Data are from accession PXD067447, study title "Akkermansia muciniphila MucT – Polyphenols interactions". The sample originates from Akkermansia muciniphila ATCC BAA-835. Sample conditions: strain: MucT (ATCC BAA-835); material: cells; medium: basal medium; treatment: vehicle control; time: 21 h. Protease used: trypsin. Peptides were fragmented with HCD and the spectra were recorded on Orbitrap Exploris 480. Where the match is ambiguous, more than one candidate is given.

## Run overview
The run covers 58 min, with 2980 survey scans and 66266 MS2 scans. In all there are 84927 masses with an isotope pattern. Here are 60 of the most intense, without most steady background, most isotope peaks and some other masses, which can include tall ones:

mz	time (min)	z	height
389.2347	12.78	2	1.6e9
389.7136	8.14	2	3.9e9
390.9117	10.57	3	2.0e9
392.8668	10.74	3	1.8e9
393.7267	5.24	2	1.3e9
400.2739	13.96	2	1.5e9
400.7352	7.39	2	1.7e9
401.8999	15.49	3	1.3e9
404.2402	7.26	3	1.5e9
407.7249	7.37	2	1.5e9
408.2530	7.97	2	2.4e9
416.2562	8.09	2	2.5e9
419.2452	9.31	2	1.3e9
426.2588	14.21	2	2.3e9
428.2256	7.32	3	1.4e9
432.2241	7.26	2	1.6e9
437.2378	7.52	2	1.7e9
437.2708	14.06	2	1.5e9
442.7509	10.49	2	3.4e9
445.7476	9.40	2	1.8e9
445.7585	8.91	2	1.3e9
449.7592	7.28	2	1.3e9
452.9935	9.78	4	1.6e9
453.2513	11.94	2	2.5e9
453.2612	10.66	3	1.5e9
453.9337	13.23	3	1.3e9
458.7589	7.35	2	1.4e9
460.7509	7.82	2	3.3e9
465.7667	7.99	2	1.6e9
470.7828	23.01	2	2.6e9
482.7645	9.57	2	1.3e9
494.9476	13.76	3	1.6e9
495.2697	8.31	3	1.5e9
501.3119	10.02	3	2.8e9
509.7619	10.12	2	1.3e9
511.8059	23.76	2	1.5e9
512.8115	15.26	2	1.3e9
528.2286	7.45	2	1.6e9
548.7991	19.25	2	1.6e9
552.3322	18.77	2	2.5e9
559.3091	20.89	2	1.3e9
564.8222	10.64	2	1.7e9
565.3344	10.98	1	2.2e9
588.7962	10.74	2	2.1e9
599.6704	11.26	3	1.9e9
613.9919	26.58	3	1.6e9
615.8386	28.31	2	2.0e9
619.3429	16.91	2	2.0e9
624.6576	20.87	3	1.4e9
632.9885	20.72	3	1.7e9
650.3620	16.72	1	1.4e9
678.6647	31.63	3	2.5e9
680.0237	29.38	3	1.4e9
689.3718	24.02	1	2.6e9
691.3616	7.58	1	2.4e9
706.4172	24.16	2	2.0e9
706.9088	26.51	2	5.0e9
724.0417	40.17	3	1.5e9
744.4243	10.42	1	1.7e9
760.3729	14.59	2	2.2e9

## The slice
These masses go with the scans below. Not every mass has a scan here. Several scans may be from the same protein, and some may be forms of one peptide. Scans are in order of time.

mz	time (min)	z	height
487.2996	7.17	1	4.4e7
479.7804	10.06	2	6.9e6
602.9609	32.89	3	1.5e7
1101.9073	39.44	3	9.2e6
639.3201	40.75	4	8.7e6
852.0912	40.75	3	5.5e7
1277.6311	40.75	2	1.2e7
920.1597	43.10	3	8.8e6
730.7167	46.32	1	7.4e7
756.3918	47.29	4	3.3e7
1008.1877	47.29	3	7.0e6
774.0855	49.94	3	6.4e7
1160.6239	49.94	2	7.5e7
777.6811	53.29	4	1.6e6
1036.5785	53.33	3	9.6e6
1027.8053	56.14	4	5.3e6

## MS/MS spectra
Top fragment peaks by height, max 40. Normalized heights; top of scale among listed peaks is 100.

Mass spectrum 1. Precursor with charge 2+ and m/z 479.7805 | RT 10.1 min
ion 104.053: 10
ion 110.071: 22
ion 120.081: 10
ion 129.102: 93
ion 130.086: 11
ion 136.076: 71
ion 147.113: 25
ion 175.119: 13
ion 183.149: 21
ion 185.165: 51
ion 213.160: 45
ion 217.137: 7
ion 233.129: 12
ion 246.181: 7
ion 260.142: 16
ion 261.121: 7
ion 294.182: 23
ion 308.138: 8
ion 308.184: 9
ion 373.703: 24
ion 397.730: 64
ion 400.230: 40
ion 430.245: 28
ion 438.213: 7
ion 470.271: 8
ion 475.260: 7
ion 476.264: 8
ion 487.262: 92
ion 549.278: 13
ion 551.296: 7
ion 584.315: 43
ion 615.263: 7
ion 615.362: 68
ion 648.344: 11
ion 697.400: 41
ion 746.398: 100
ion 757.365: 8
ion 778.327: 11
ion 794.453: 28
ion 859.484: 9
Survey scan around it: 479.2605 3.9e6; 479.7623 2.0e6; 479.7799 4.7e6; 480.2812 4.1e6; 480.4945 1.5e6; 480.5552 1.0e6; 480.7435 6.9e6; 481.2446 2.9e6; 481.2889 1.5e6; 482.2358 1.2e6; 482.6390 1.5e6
Fragment ions: {"175.119": "y1 +R", "400.230": "y4 +PAG", "487.262": "y5 +S", "615.362": "y6 +K", "308.184": "y6^2", "746.398": "y7 +M", "373.703": "y7^2", "859.484": "y8 +L", "430.245": "y8^2", "213.160": "b2 +VL", "185.165": "a2", "260.142": "int(MK)", "104.053": "M immonium"}
Suggested sequence: VLMKSPAGR, 99%
Protein: 3-oxoacyl-[acyl-carrier-protein] reductase (Amuc_0994, B2UQT7)

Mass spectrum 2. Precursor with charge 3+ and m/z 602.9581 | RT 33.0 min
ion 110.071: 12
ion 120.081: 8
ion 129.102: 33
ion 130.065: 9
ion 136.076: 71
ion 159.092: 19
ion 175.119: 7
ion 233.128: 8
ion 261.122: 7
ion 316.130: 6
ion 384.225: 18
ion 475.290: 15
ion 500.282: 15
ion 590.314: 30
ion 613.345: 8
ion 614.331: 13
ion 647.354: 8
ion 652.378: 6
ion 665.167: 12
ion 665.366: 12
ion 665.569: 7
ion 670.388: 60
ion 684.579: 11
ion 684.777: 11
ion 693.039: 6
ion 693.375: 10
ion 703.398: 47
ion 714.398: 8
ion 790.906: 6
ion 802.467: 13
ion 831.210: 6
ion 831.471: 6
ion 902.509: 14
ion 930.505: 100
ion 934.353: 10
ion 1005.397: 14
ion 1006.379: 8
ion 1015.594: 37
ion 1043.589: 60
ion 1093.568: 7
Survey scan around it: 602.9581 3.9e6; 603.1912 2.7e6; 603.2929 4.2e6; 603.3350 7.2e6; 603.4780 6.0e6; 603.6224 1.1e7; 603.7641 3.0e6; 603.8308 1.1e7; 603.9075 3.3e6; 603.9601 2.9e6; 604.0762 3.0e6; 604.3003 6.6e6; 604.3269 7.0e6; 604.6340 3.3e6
Fragment ions: {"475.290": "y4", "590.314": "y5 +D", "703.398": "y6 +L", "802.467": "y7 +V", "934.353": "b7", "1005.397": "b8 +A", "129.102": "y1-H2O", "159.092": "W immonium"}
Suggested sequence: MKEEDWDAVLDTNLK, 90%
Protein: 3-oxoacyl-[acyl-carrier-protein] reductase (Amuc_0994, B2UQT7)

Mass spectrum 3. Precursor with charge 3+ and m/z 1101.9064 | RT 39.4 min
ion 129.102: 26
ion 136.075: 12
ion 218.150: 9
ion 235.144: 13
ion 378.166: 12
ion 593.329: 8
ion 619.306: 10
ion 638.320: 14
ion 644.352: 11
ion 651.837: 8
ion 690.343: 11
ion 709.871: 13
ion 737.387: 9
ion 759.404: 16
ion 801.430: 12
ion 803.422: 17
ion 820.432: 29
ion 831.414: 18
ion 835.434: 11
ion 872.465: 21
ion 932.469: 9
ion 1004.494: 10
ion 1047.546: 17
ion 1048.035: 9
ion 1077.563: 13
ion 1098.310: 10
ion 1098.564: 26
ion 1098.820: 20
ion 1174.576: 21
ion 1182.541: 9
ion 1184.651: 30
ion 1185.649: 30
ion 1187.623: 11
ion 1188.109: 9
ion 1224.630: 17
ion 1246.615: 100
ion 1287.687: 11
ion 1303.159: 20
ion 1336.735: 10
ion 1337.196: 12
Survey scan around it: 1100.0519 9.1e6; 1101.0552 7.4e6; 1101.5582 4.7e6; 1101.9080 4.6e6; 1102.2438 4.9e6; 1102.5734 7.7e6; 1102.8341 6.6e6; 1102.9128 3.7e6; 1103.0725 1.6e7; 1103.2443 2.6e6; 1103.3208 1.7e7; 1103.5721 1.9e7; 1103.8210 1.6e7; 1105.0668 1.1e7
Fragment ions: {"1184.651": "y10", "801.430": "b7", "872.465": "b8 +A", "129.102": "y1-H2O", "1185.649": "y10 M+1"}
Suggested sequence: KVTC(pam)NAIAPGFISTEMSNAIPDNLKEEIVK, 35%
Protein: 3-oxoacyl-[acyl-carrier-protein] reductase (Amuc_0994, B2UQT7), if the peptide is right

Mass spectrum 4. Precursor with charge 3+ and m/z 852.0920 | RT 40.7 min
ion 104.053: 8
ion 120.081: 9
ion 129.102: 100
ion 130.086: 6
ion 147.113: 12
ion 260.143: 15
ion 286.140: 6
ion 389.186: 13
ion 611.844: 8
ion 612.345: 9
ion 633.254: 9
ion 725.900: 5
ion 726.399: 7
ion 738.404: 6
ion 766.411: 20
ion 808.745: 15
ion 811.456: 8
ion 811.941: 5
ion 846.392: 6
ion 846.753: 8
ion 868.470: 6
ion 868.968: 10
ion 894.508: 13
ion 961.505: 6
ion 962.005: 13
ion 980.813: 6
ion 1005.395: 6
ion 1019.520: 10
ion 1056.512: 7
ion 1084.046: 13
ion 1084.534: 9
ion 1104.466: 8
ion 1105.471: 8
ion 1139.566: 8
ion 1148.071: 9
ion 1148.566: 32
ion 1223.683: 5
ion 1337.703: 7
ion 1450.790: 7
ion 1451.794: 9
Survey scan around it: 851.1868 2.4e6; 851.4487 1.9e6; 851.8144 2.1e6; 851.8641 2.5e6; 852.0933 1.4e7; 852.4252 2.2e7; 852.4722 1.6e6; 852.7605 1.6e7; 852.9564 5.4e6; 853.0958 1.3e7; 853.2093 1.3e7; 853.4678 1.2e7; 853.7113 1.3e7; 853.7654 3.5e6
Against scan 2, this peptide measures about 747.40 Da heavier. Recurring here: that scan's b8. Shifted by that mass: that scan's y5 to 1337.703 (y12 here), y6 to 1450.790 (y13 here).
Fragment ions: {"147.113": "y1 +K", "766.411": "y7", "894.508": "y8 +K", "611.844": "y11^2 +TNL", "1337.703": "y12 +D", "1450.790": "y13 +L", "725.900": "y13^2", "868.470": "y16^2 +DAV", "961.505": "y17^2 +W", "1148.071": "y20^2 +EED", "260.143": "b2 +MK", "389.186": "b3 +E", "633.254": "b5 +ED", "1005.395": "b8 +WDA", "1104.466": "b9 +V", "129.102": "y1-H2O", "130.086": "y1-NH3", "286.140": "int(DAV)", "104.053": "M immonium", "120.081": "F immonium", "612.345": "y11^2 M+1", "726.399": "y13^2 M+1", "868.968": "y16^2 M+1", "1105.471": "b9 M+1", "1451.794": "y13 M+1"}
Suggested sequence: MKEEDWDAVLDTNLKSAFNTVK, 99%
Protein: 3-oxoacyl-[acyl-carrier-protein] reductase (Amuc_0994, B2UQT7)

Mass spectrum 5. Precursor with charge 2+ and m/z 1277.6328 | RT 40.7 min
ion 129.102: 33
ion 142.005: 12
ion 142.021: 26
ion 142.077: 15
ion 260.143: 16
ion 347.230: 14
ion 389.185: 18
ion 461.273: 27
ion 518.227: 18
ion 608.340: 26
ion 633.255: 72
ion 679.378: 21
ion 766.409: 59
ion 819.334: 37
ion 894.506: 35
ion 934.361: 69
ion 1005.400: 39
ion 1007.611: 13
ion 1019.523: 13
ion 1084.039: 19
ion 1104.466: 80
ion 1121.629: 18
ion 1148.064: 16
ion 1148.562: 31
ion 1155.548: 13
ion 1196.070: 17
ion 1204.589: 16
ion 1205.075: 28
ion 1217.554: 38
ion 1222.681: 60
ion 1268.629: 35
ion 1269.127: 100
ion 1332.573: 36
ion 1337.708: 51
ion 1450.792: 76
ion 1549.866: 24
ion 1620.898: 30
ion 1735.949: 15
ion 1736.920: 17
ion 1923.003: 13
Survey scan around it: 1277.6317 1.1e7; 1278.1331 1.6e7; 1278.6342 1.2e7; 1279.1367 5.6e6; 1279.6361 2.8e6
Same neutral mass as scan 4, in a different charge state and at about the same time. Recurring here: scan 4's b5, b8, b9, y7, y8, y12, y13 and y20^2.
Fragment ions: {"347.230": "y3 +TVK", "461.273": "y4 +N", "608.340": "y5 +F", "679.378": "y6 +A", "766.409": "y7 +S", "894.506": "y8 +K", "1121.629": "y10 +NL", "1222.681": "y11 +T", "1337.708": "y12 +D", "1450.792": "y13 +L", "1549.866": "y14 +V", "1620.898": "y15 +A", "1148.064": "y20^2", "260.143": "b2 +MK", "389.185": "b3 +E", "518.227": "b4 +E", "633.255": "b5 +D", "819.334": "b6 +W", "934.361": "b7 +D", "1005.400": "b8 +A", "1104.466": "b9 +V", "1217.554": "b10 +L", "1332.573": "b11 +D", "129.102": "y1-H2O", "1196.070": "b21-NH3^2", "1268.629": "precursor-H2O^2", "1269.127": "precursor-NH3^2", "1148.562": "y20^2 M+1"}
Suggested sequence: MKEEDWDAVLDTNLKSAFNTVK, 99%
Protein: 3-oxoacyl-[acyl-carrier-protein] reductase (Amuc_0994, B2UQT7)

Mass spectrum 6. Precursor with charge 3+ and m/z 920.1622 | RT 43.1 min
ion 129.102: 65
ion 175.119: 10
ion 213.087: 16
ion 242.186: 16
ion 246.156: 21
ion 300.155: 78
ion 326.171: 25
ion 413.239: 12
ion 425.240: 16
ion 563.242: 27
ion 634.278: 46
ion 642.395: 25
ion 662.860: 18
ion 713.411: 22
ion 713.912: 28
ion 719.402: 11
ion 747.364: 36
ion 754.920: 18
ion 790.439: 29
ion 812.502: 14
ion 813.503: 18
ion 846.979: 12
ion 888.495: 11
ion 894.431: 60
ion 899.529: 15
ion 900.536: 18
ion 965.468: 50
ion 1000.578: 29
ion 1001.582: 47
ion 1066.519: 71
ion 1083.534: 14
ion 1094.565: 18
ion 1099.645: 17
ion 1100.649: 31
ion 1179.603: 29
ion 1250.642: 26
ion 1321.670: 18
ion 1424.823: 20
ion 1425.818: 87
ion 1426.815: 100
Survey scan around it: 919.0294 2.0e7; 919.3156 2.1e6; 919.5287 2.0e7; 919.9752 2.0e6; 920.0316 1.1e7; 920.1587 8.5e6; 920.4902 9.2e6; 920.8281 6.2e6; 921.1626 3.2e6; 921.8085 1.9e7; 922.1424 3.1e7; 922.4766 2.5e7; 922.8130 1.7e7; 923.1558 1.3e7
Fragment ions: {"175.119": "y1 +R", "246.156": "y2 +A", "563.242": "y5 +SDD", "634.278": "y6 +A", "747.364": "y7 +L", "894.431": "y8 +F", "965.468": "y9 +A", "1066.519": "y10 +T", "1179.603": "y11 +L", "1250.642": "y12 +A", "1321.670": "y13 +A", "242.186": "b2 +KI", "662.860": "b12^2", "719.402": "b13^2 +I", "754.920": "b14^2 +A", "790.439": "b15^2 +A", "846.979": "b16^2 +L", "888.495": "b17-H2O^2"}
Suggested sequence: KIPLKEQGSVEDIAALTAFLASDDAR, 99%
Protein: 3-oxoacyl-[acyl-carrier-protein] reductase (Amuc_0994, B2UQT7)
Probably mixed in: ADIIPDIVTSGLPTVAVR (2+, m/z 919.03): b3 300.155, b4 413.239, y6 642.395, y8 812.502, y9 899.529, y10 1000.578, y11 1099.645

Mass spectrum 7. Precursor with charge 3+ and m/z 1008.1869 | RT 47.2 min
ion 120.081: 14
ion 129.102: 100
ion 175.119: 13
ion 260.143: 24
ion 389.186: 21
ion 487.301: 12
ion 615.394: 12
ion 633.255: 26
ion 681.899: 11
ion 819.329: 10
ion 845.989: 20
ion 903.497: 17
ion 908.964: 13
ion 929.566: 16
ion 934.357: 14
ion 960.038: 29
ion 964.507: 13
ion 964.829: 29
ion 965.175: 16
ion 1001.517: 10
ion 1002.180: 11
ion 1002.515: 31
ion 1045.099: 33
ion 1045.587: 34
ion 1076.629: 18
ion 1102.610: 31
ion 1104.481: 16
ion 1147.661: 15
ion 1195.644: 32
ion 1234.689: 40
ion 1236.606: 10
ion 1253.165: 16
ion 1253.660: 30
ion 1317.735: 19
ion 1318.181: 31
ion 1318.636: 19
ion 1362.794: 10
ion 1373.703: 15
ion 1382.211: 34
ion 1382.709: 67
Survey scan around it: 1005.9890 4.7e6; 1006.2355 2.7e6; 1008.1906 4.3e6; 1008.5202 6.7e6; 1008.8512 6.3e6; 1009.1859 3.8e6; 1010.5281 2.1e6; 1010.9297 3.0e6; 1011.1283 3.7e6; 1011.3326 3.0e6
Against scan 4, this peptide measures about 468.28 Da heavier. Recurring here: scan 4's b2, b3, b5 and b9. Moved by the same mass, divided by the ion's charge: that scan's y1 to 615.394 (y5 here), y7 to 1234.689 (y11 here), y8 to 1362.794 (y12 here), y11^2 to 845.989 (y15^2 here), y13^2 to 960.038 (y17^2 here).
Fragment ions: {"175.119": "y1 +R", "487.301": "y4 +ALQ", "615.394": "y5 +K", "929.566": "y8 +NTV", "1076.629": "y9 +F", "1147.661": "y10 +A", "1234.689": "y11 +S", "1362.794": "y12 +K", "681.899": "y12^2", "845.989": "y15^2 +TNL", "903.497": "y16^2 +D", "960.038": "y17^2 +L", "1045.099": "y19^2 +AV", "1102.610": "y20^2 +D", "1195.644": "y21^2 +W", "1253.165": "y22^2 +D", "1382.211": "y24^2 +EE", "964.507": "y25^3 +K", "260.143": "b2 +MK", "389.186": "b3 +E", "633.255": "b5 +ED", "819.329": "b6 +W", "934.357": "b7 +D", "1104.481": "b9 +AV", "1373.703": "y24-NH3^2", "1002.180": "precursor-H2O^3", "1002.515": "precursor-NH3^3", "120.081": "F immonium", "1253.660": "y22^2 M+1", "1382.709": "y24^2 M+1"}
Suggested sequence: MKEEDWDAVLDTNLKSAFNTVKALQR, 99%
Protein: 3-oxoacyl-[acyl-carrier-protein] reductase (Amuc_0994, B2UQT7)

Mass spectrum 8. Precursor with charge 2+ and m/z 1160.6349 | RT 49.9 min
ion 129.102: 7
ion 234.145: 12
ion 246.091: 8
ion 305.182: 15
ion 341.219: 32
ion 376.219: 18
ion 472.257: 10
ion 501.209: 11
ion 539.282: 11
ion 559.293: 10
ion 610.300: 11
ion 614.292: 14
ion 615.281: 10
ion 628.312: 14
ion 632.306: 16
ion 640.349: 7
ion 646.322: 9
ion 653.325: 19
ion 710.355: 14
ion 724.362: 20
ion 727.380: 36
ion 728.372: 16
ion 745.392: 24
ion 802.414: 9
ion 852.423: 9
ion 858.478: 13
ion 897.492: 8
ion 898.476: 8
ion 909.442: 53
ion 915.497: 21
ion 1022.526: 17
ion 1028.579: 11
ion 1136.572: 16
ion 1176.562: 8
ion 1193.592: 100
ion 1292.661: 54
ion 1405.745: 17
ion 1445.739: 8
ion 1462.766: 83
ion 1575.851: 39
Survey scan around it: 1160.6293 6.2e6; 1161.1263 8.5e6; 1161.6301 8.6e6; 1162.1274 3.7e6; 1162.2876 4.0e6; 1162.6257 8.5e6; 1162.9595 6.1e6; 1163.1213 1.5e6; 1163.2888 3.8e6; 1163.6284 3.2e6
Fragment ions: {"234.145": "y2 +SK", "305.182": "y3 +A", "376.219": "y4 +A", "539.282": "y5 +Y", "653.325": "y6 +N", "724.362": "y7 +A", "852.423": "y8 +Q", "909.442": "y9 +G", "1022.526": "y10 +I", "1136.572": "y11 +N", "1193.592": "y12 +G", "1292.661": "y13 +V", "1405.745": "y14 +L", "1462.766": "y15 +G", "1575.851": "y16 +I", "341.219": "b3 +IIN", "472.257": "b4 +M", "559.293": "b5 +S", "646.322": "b6 +S", "745.392": "b7 +V", "858.478": "b8 +I", "915.497": "b9 +G", "1028.579": "b10 +L", "129.102": "y1-H2O", "1176.562": "y12-NH3", "1445.739": "y15-NH3", "628.312": "b6-H2O", "727.380": "b7-H2O", "728.372": "b7-NH3", "897.492": "b9-H2O", "898.476": "b9-NH3", "246.091": "int(NM)"}
Suggested sequence: IINMSSVIGLVGNIGQANYAASK, 90%
Protein: 3-oxoacyl-[acyl-carrier-protein] reductase (Amuc_0994, B2UQT7)

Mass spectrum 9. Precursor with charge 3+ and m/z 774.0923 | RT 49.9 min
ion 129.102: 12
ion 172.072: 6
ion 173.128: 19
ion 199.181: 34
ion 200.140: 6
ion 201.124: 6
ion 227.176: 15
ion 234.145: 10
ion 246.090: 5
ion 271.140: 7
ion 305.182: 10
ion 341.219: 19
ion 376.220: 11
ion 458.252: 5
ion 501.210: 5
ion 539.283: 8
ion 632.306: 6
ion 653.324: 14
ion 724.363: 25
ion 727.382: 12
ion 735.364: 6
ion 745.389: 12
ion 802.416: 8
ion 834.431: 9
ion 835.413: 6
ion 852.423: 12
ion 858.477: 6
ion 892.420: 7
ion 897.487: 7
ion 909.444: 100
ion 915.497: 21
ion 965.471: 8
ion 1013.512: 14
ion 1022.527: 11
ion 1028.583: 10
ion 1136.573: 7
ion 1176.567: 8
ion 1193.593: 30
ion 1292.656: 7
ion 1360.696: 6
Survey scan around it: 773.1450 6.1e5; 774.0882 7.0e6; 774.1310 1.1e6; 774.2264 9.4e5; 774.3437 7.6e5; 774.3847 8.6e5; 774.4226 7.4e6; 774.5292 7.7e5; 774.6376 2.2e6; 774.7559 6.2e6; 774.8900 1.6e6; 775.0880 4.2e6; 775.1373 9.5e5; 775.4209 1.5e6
Same neutral mass as scan 8, at another charge and at about the same time. Recurring here: that scan's y6, y7, y8, y9, y10, y11, y12 and y13.
Fragment ions: {"234.145": "y2 +SK", "305.182": "y3 +A", "376.220": "y4 +A", "539.283": "y5 +Y", "653.324": "y6 +N", "724.363": "y7 +A", "852.423": "y8 +Q", "909.444": "y9 +G", "1022.527": "y10 +I", "1136.573": "y11 +N", "1193.593": "y12 +G", "1292.656": "y13 +V", "227.176": "b2 +II", "341.219": "b3 +N", "745.389": "b7", "858.477": "b8 +I", "915.497": "b9 +G", "1028.583": "b10 +L", "129.102": "y1-H2O", "892.420": "y9-NH3", "1176.567": "y12-NH3", "727.382": "b7-H2O", "897.487": "b9-H2O", "199.181": "a2", "172.072": "int(GN)", "246.090": "int(NM)", "271.140": "int(VGN)"}
Suggested sequence: IINMSSVIGLVGNIGQANYAASK, 90%
Protein: 3-oxoacyl-[acyl-carrier-protein] reductase (Amuc_0994, B2UQT7)

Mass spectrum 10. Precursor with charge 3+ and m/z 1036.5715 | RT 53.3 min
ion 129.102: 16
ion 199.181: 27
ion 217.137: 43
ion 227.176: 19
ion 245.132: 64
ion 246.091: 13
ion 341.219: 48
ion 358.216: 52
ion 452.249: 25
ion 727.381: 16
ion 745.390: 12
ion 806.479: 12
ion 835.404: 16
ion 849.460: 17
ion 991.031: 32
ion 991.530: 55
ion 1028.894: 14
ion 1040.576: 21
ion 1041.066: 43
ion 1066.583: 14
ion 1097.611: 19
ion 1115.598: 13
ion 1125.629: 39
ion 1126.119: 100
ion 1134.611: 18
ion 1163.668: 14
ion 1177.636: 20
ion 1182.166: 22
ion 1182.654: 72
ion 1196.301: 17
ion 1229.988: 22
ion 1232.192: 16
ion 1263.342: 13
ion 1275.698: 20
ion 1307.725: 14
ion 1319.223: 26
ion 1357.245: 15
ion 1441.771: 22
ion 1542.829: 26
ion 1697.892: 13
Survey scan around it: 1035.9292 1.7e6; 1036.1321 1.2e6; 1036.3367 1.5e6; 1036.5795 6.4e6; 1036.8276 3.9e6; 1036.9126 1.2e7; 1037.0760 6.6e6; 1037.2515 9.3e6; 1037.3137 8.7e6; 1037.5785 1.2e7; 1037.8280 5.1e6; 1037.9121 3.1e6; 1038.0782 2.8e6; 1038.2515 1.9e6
Compared with scan 8, the neutral mass is about 787.44 Da heavier. Shared peaks include that scan's b3 and b7. Shifted by that mass: that scan's y4 to 1163.668 (y12 here).
Fragment ions: {"452.249": "y4", "806.479": "y8", "1163.668": "y12", "991.031": "y20^2", "1040.576": "y21^2 +V", "1125.629": "y23^2 +GL", "1182.166": "y24^2 +I", "227.176": "b2 +II", "341.219": "b3 +N", "745.390": "b7", "1357.245": "b28^2", "129.102": "y1-H2O", "727.381": "b7-H2O", "199.181": "a2", "991.530": "y20^2 M+1"}
Suggested sequence: IINMSSVIGLVGNIGQANYAASKAGLIGFTK, 90%
Protein: 3-oxoacyl-[acyl-carrier-protein] reductase (Amuc_0994, B2UQT7)

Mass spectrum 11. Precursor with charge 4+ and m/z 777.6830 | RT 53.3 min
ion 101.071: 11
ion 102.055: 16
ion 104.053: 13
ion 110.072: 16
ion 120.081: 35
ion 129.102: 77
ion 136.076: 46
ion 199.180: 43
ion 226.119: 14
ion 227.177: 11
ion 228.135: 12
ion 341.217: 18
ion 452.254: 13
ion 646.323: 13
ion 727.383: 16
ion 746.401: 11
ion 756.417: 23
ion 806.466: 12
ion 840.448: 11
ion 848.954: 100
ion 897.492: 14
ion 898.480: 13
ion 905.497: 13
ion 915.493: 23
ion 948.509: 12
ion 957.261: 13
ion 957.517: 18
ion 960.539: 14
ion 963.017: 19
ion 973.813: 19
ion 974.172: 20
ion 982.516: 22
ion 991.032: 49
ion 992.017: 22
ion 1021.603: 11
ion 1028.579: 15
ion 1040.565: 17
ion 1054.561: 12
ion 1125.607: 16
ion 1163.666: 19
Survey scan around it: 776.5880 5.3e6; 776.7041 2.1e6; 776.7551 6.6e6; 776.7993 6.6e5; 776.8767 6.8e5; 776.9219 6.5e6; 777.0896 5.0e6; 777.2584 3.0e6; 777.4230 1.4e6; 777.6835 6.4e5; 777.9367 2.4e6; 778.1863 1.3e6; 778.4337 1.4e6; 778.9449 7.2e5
Same neutral mass as scan 10, at another charge and at about the same time. Recurring here: scan 10's b2, b3, y4, y8, y12, y20^2, y21^2 and y23^2.
Fragment ions: {"452.254": "y4", "806.466": "y8", "1021.603": "y10 +SK", "1163.666": "y12 +AA", "756.417": "y15^2 +ANY", "848.954": "y17^2 +GQ", "905.497": "y18^2 +I", "991.032": "y20^2 +GN", "1040.565": "y21^2 +V", "1125.607": "y23^2 +GL", "227.177": "b2 +II", "341.217": "b3 +N", "646.323": "b6 +MSS", "915.493": "b9 +VIG", "1028.579": "b10 +L", "129.102": "y1-H2O", "840.448": "y17-NH3^2", "982.516": "y20-NH3^2", "727.383": "b7-H2O", "897.492": "b9-H2O", "898.480": "b9-NH3", "199.180": "a2", "228.135": "int(IN)", "101.071": "Q immonium", "104.053": "M immonium", "120.081": "F immonium", "136.076": "Y immonium"}
Suggested sequence: IINMSSVIGLVGNIGQANYAASKAGLIGFTK, 90%
Protein: 3-oxoacyl-[acyl-carrier-protein] reductase (Amuc_0994, B2UQT7)

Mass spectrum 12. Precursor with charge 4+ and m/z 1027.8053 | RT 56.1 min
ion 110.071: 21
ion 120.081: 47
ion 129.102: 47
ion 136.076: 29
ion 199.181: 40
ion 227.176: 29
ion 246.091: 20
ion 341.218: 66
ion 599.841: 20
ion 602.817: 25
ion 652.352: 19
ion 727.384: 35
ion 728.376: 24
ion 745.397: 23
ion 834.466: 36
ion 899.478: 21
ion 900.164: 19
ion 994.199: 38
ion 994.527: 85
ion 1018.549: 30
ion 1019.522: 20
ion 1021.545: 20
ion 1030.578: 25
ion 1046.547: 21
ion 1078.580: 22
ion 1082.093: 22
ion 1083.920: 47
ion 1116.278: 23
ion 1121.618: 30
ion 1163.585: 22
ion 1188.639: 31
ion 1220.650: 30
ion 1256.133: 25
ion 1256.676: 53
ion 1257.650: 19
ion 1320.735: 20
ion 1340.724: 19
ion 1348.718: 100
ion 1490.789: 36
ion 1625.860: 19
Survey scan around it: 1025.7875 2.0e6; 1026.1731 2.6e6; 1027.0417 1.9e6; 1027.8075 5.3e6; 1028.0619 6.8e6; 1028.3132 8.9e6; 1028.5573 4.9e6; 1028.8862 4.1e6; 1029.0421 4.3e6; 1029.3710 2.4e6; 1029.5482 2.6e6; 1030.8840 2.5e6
Fragment ions: {"1018.549": "y9", "1082.093": "y21^2", "1220.650": "y23^2 +NY", "1348.718": "y26^2 +GQA", "899.478": "y26^3", "1490.789": "y29^2 +GNI", "994.199": "y29^3", "1083.920": "y32^3 +GLV", "1121.618": "y33^3 +I", "227.176": "b2 +II", "341.218": "b3 +N", "745.397": "b7", "1030.578": "b31^3", "727.384": "b7-H2O", "728.376": "b7-NH3", "199.181": "a2", "246.091": "int(NM)", "120.081": "F immonium", "136.076": "Y immonium", "994.527": "y29^3 M+1"}
Suggested sequence: IINMSSVIGLVGNIGQANYAASKAGLIGFTKSLAQEFAPR with an M+1 precursor, 30% / IINMSSVIGLVGN(deam)IGQANYAASKAGLIGFTKSLAQEFAPR, 10%
The extra dalton could be deamidation or an isotope peak.
Protein: 3-oxoacyl-[acyl-carrier-protein] reductase (Amuc_0994, B2UQT7), if the peptide is right

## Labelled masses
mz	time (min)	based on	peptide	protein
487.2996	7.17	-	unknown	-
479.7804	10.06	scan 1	VLMKSPAGR	3-oxoacyl-[acyl-carrier-protein] reductase (B2UQT7)
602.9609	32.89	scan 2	MKEEDWDAVLDTNLK	3-oxoacyl-[acyl-carrier-protein] reductase (B2UQT7)
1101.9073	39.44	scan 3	KVTC(pam)NAIAPGFISTEMSNAIPDNLKEEIVK (only a guess)	3-oxoacyl-[acyl-carrier-protein] reductase (B2UQT7), if the peptide is right
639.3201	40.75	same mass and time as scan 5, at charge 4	MKEEDWDAVLDTNLKSAFNTVK	3-oxoacyl-[acyl-carrier-protein] reductase (B2UQT7)
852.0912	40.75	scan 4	MKEEDWDAVLDTNLKSAFNTVK	3-oxoacyl-[acyl-carrier-protein] reductase (B2UQT7)
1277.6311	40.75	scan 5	MKEEDWDAVLDTNLKSAFNTVK	3-oxoacyl-[acyl-carrier-protein] reductase (B2UQT7)
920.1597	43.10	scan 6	KIPLKEQGSVEDIAALTAFLASDDAR	3-oxoacyl-[acyl-carrier-protein] reductase (B2UQT7)
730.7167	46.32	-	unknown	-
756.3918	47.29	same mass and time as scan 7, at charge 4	MKEEDWDAVLDTNLKSAFNTVKALQR	3-oxoacyl-[acyl-carrier-protein] reductase (B2UQT7)
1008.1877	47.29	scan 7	MKEEDWDAVLDTNLKSAFNTVKALQR	3-oxoacyl-[acyl-carrier-protein] reductase (B2UQT7)
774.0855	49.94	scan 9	IINMSSVIGLVGNIGQANYAASK	3-oxoacyl-[acyl-carrier-protein] reductase (B2UQT7)
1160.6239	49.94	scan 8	IINMSSVIGLVGNIGQANYAASK	3-oxoacyl-[acyl-carrier-protein] reductase (B2UQT7)
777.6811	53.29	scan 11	IINMSSVIGLVGNIGQANYAASKAGLIGFTK	3-oxoacyl-[acyl-carrier-protein] reductase (B2UQT7)
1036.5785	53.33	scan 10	IINMSSVIGLVGNIGQANYAASKAGLIGFTK	3-oxoacyl-[acyl-carrier-protein] reductase (B2UQT7)
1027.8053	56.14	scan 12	IINMSSVIGLVGNIGQANYAASKAGLIGFTKSLAQEFAPR with an M+1 precursor (only a guess)	3-oxoacyl-[acyl-carrier-protein] reductase (B2UQT7), if the peptide is right

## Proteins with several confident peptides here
- Scans 1, 2, 4, 5, 6, 7, 8, 9, 10 and 11: 7 peptides of 3-oxoacyl-[acyl-carrier-protein] reductase (Amuc_0994, B2UQT7). These scans cover residues 103-168 and 208-233 of its 248 residues. Scans 3 and 12 may belong here too.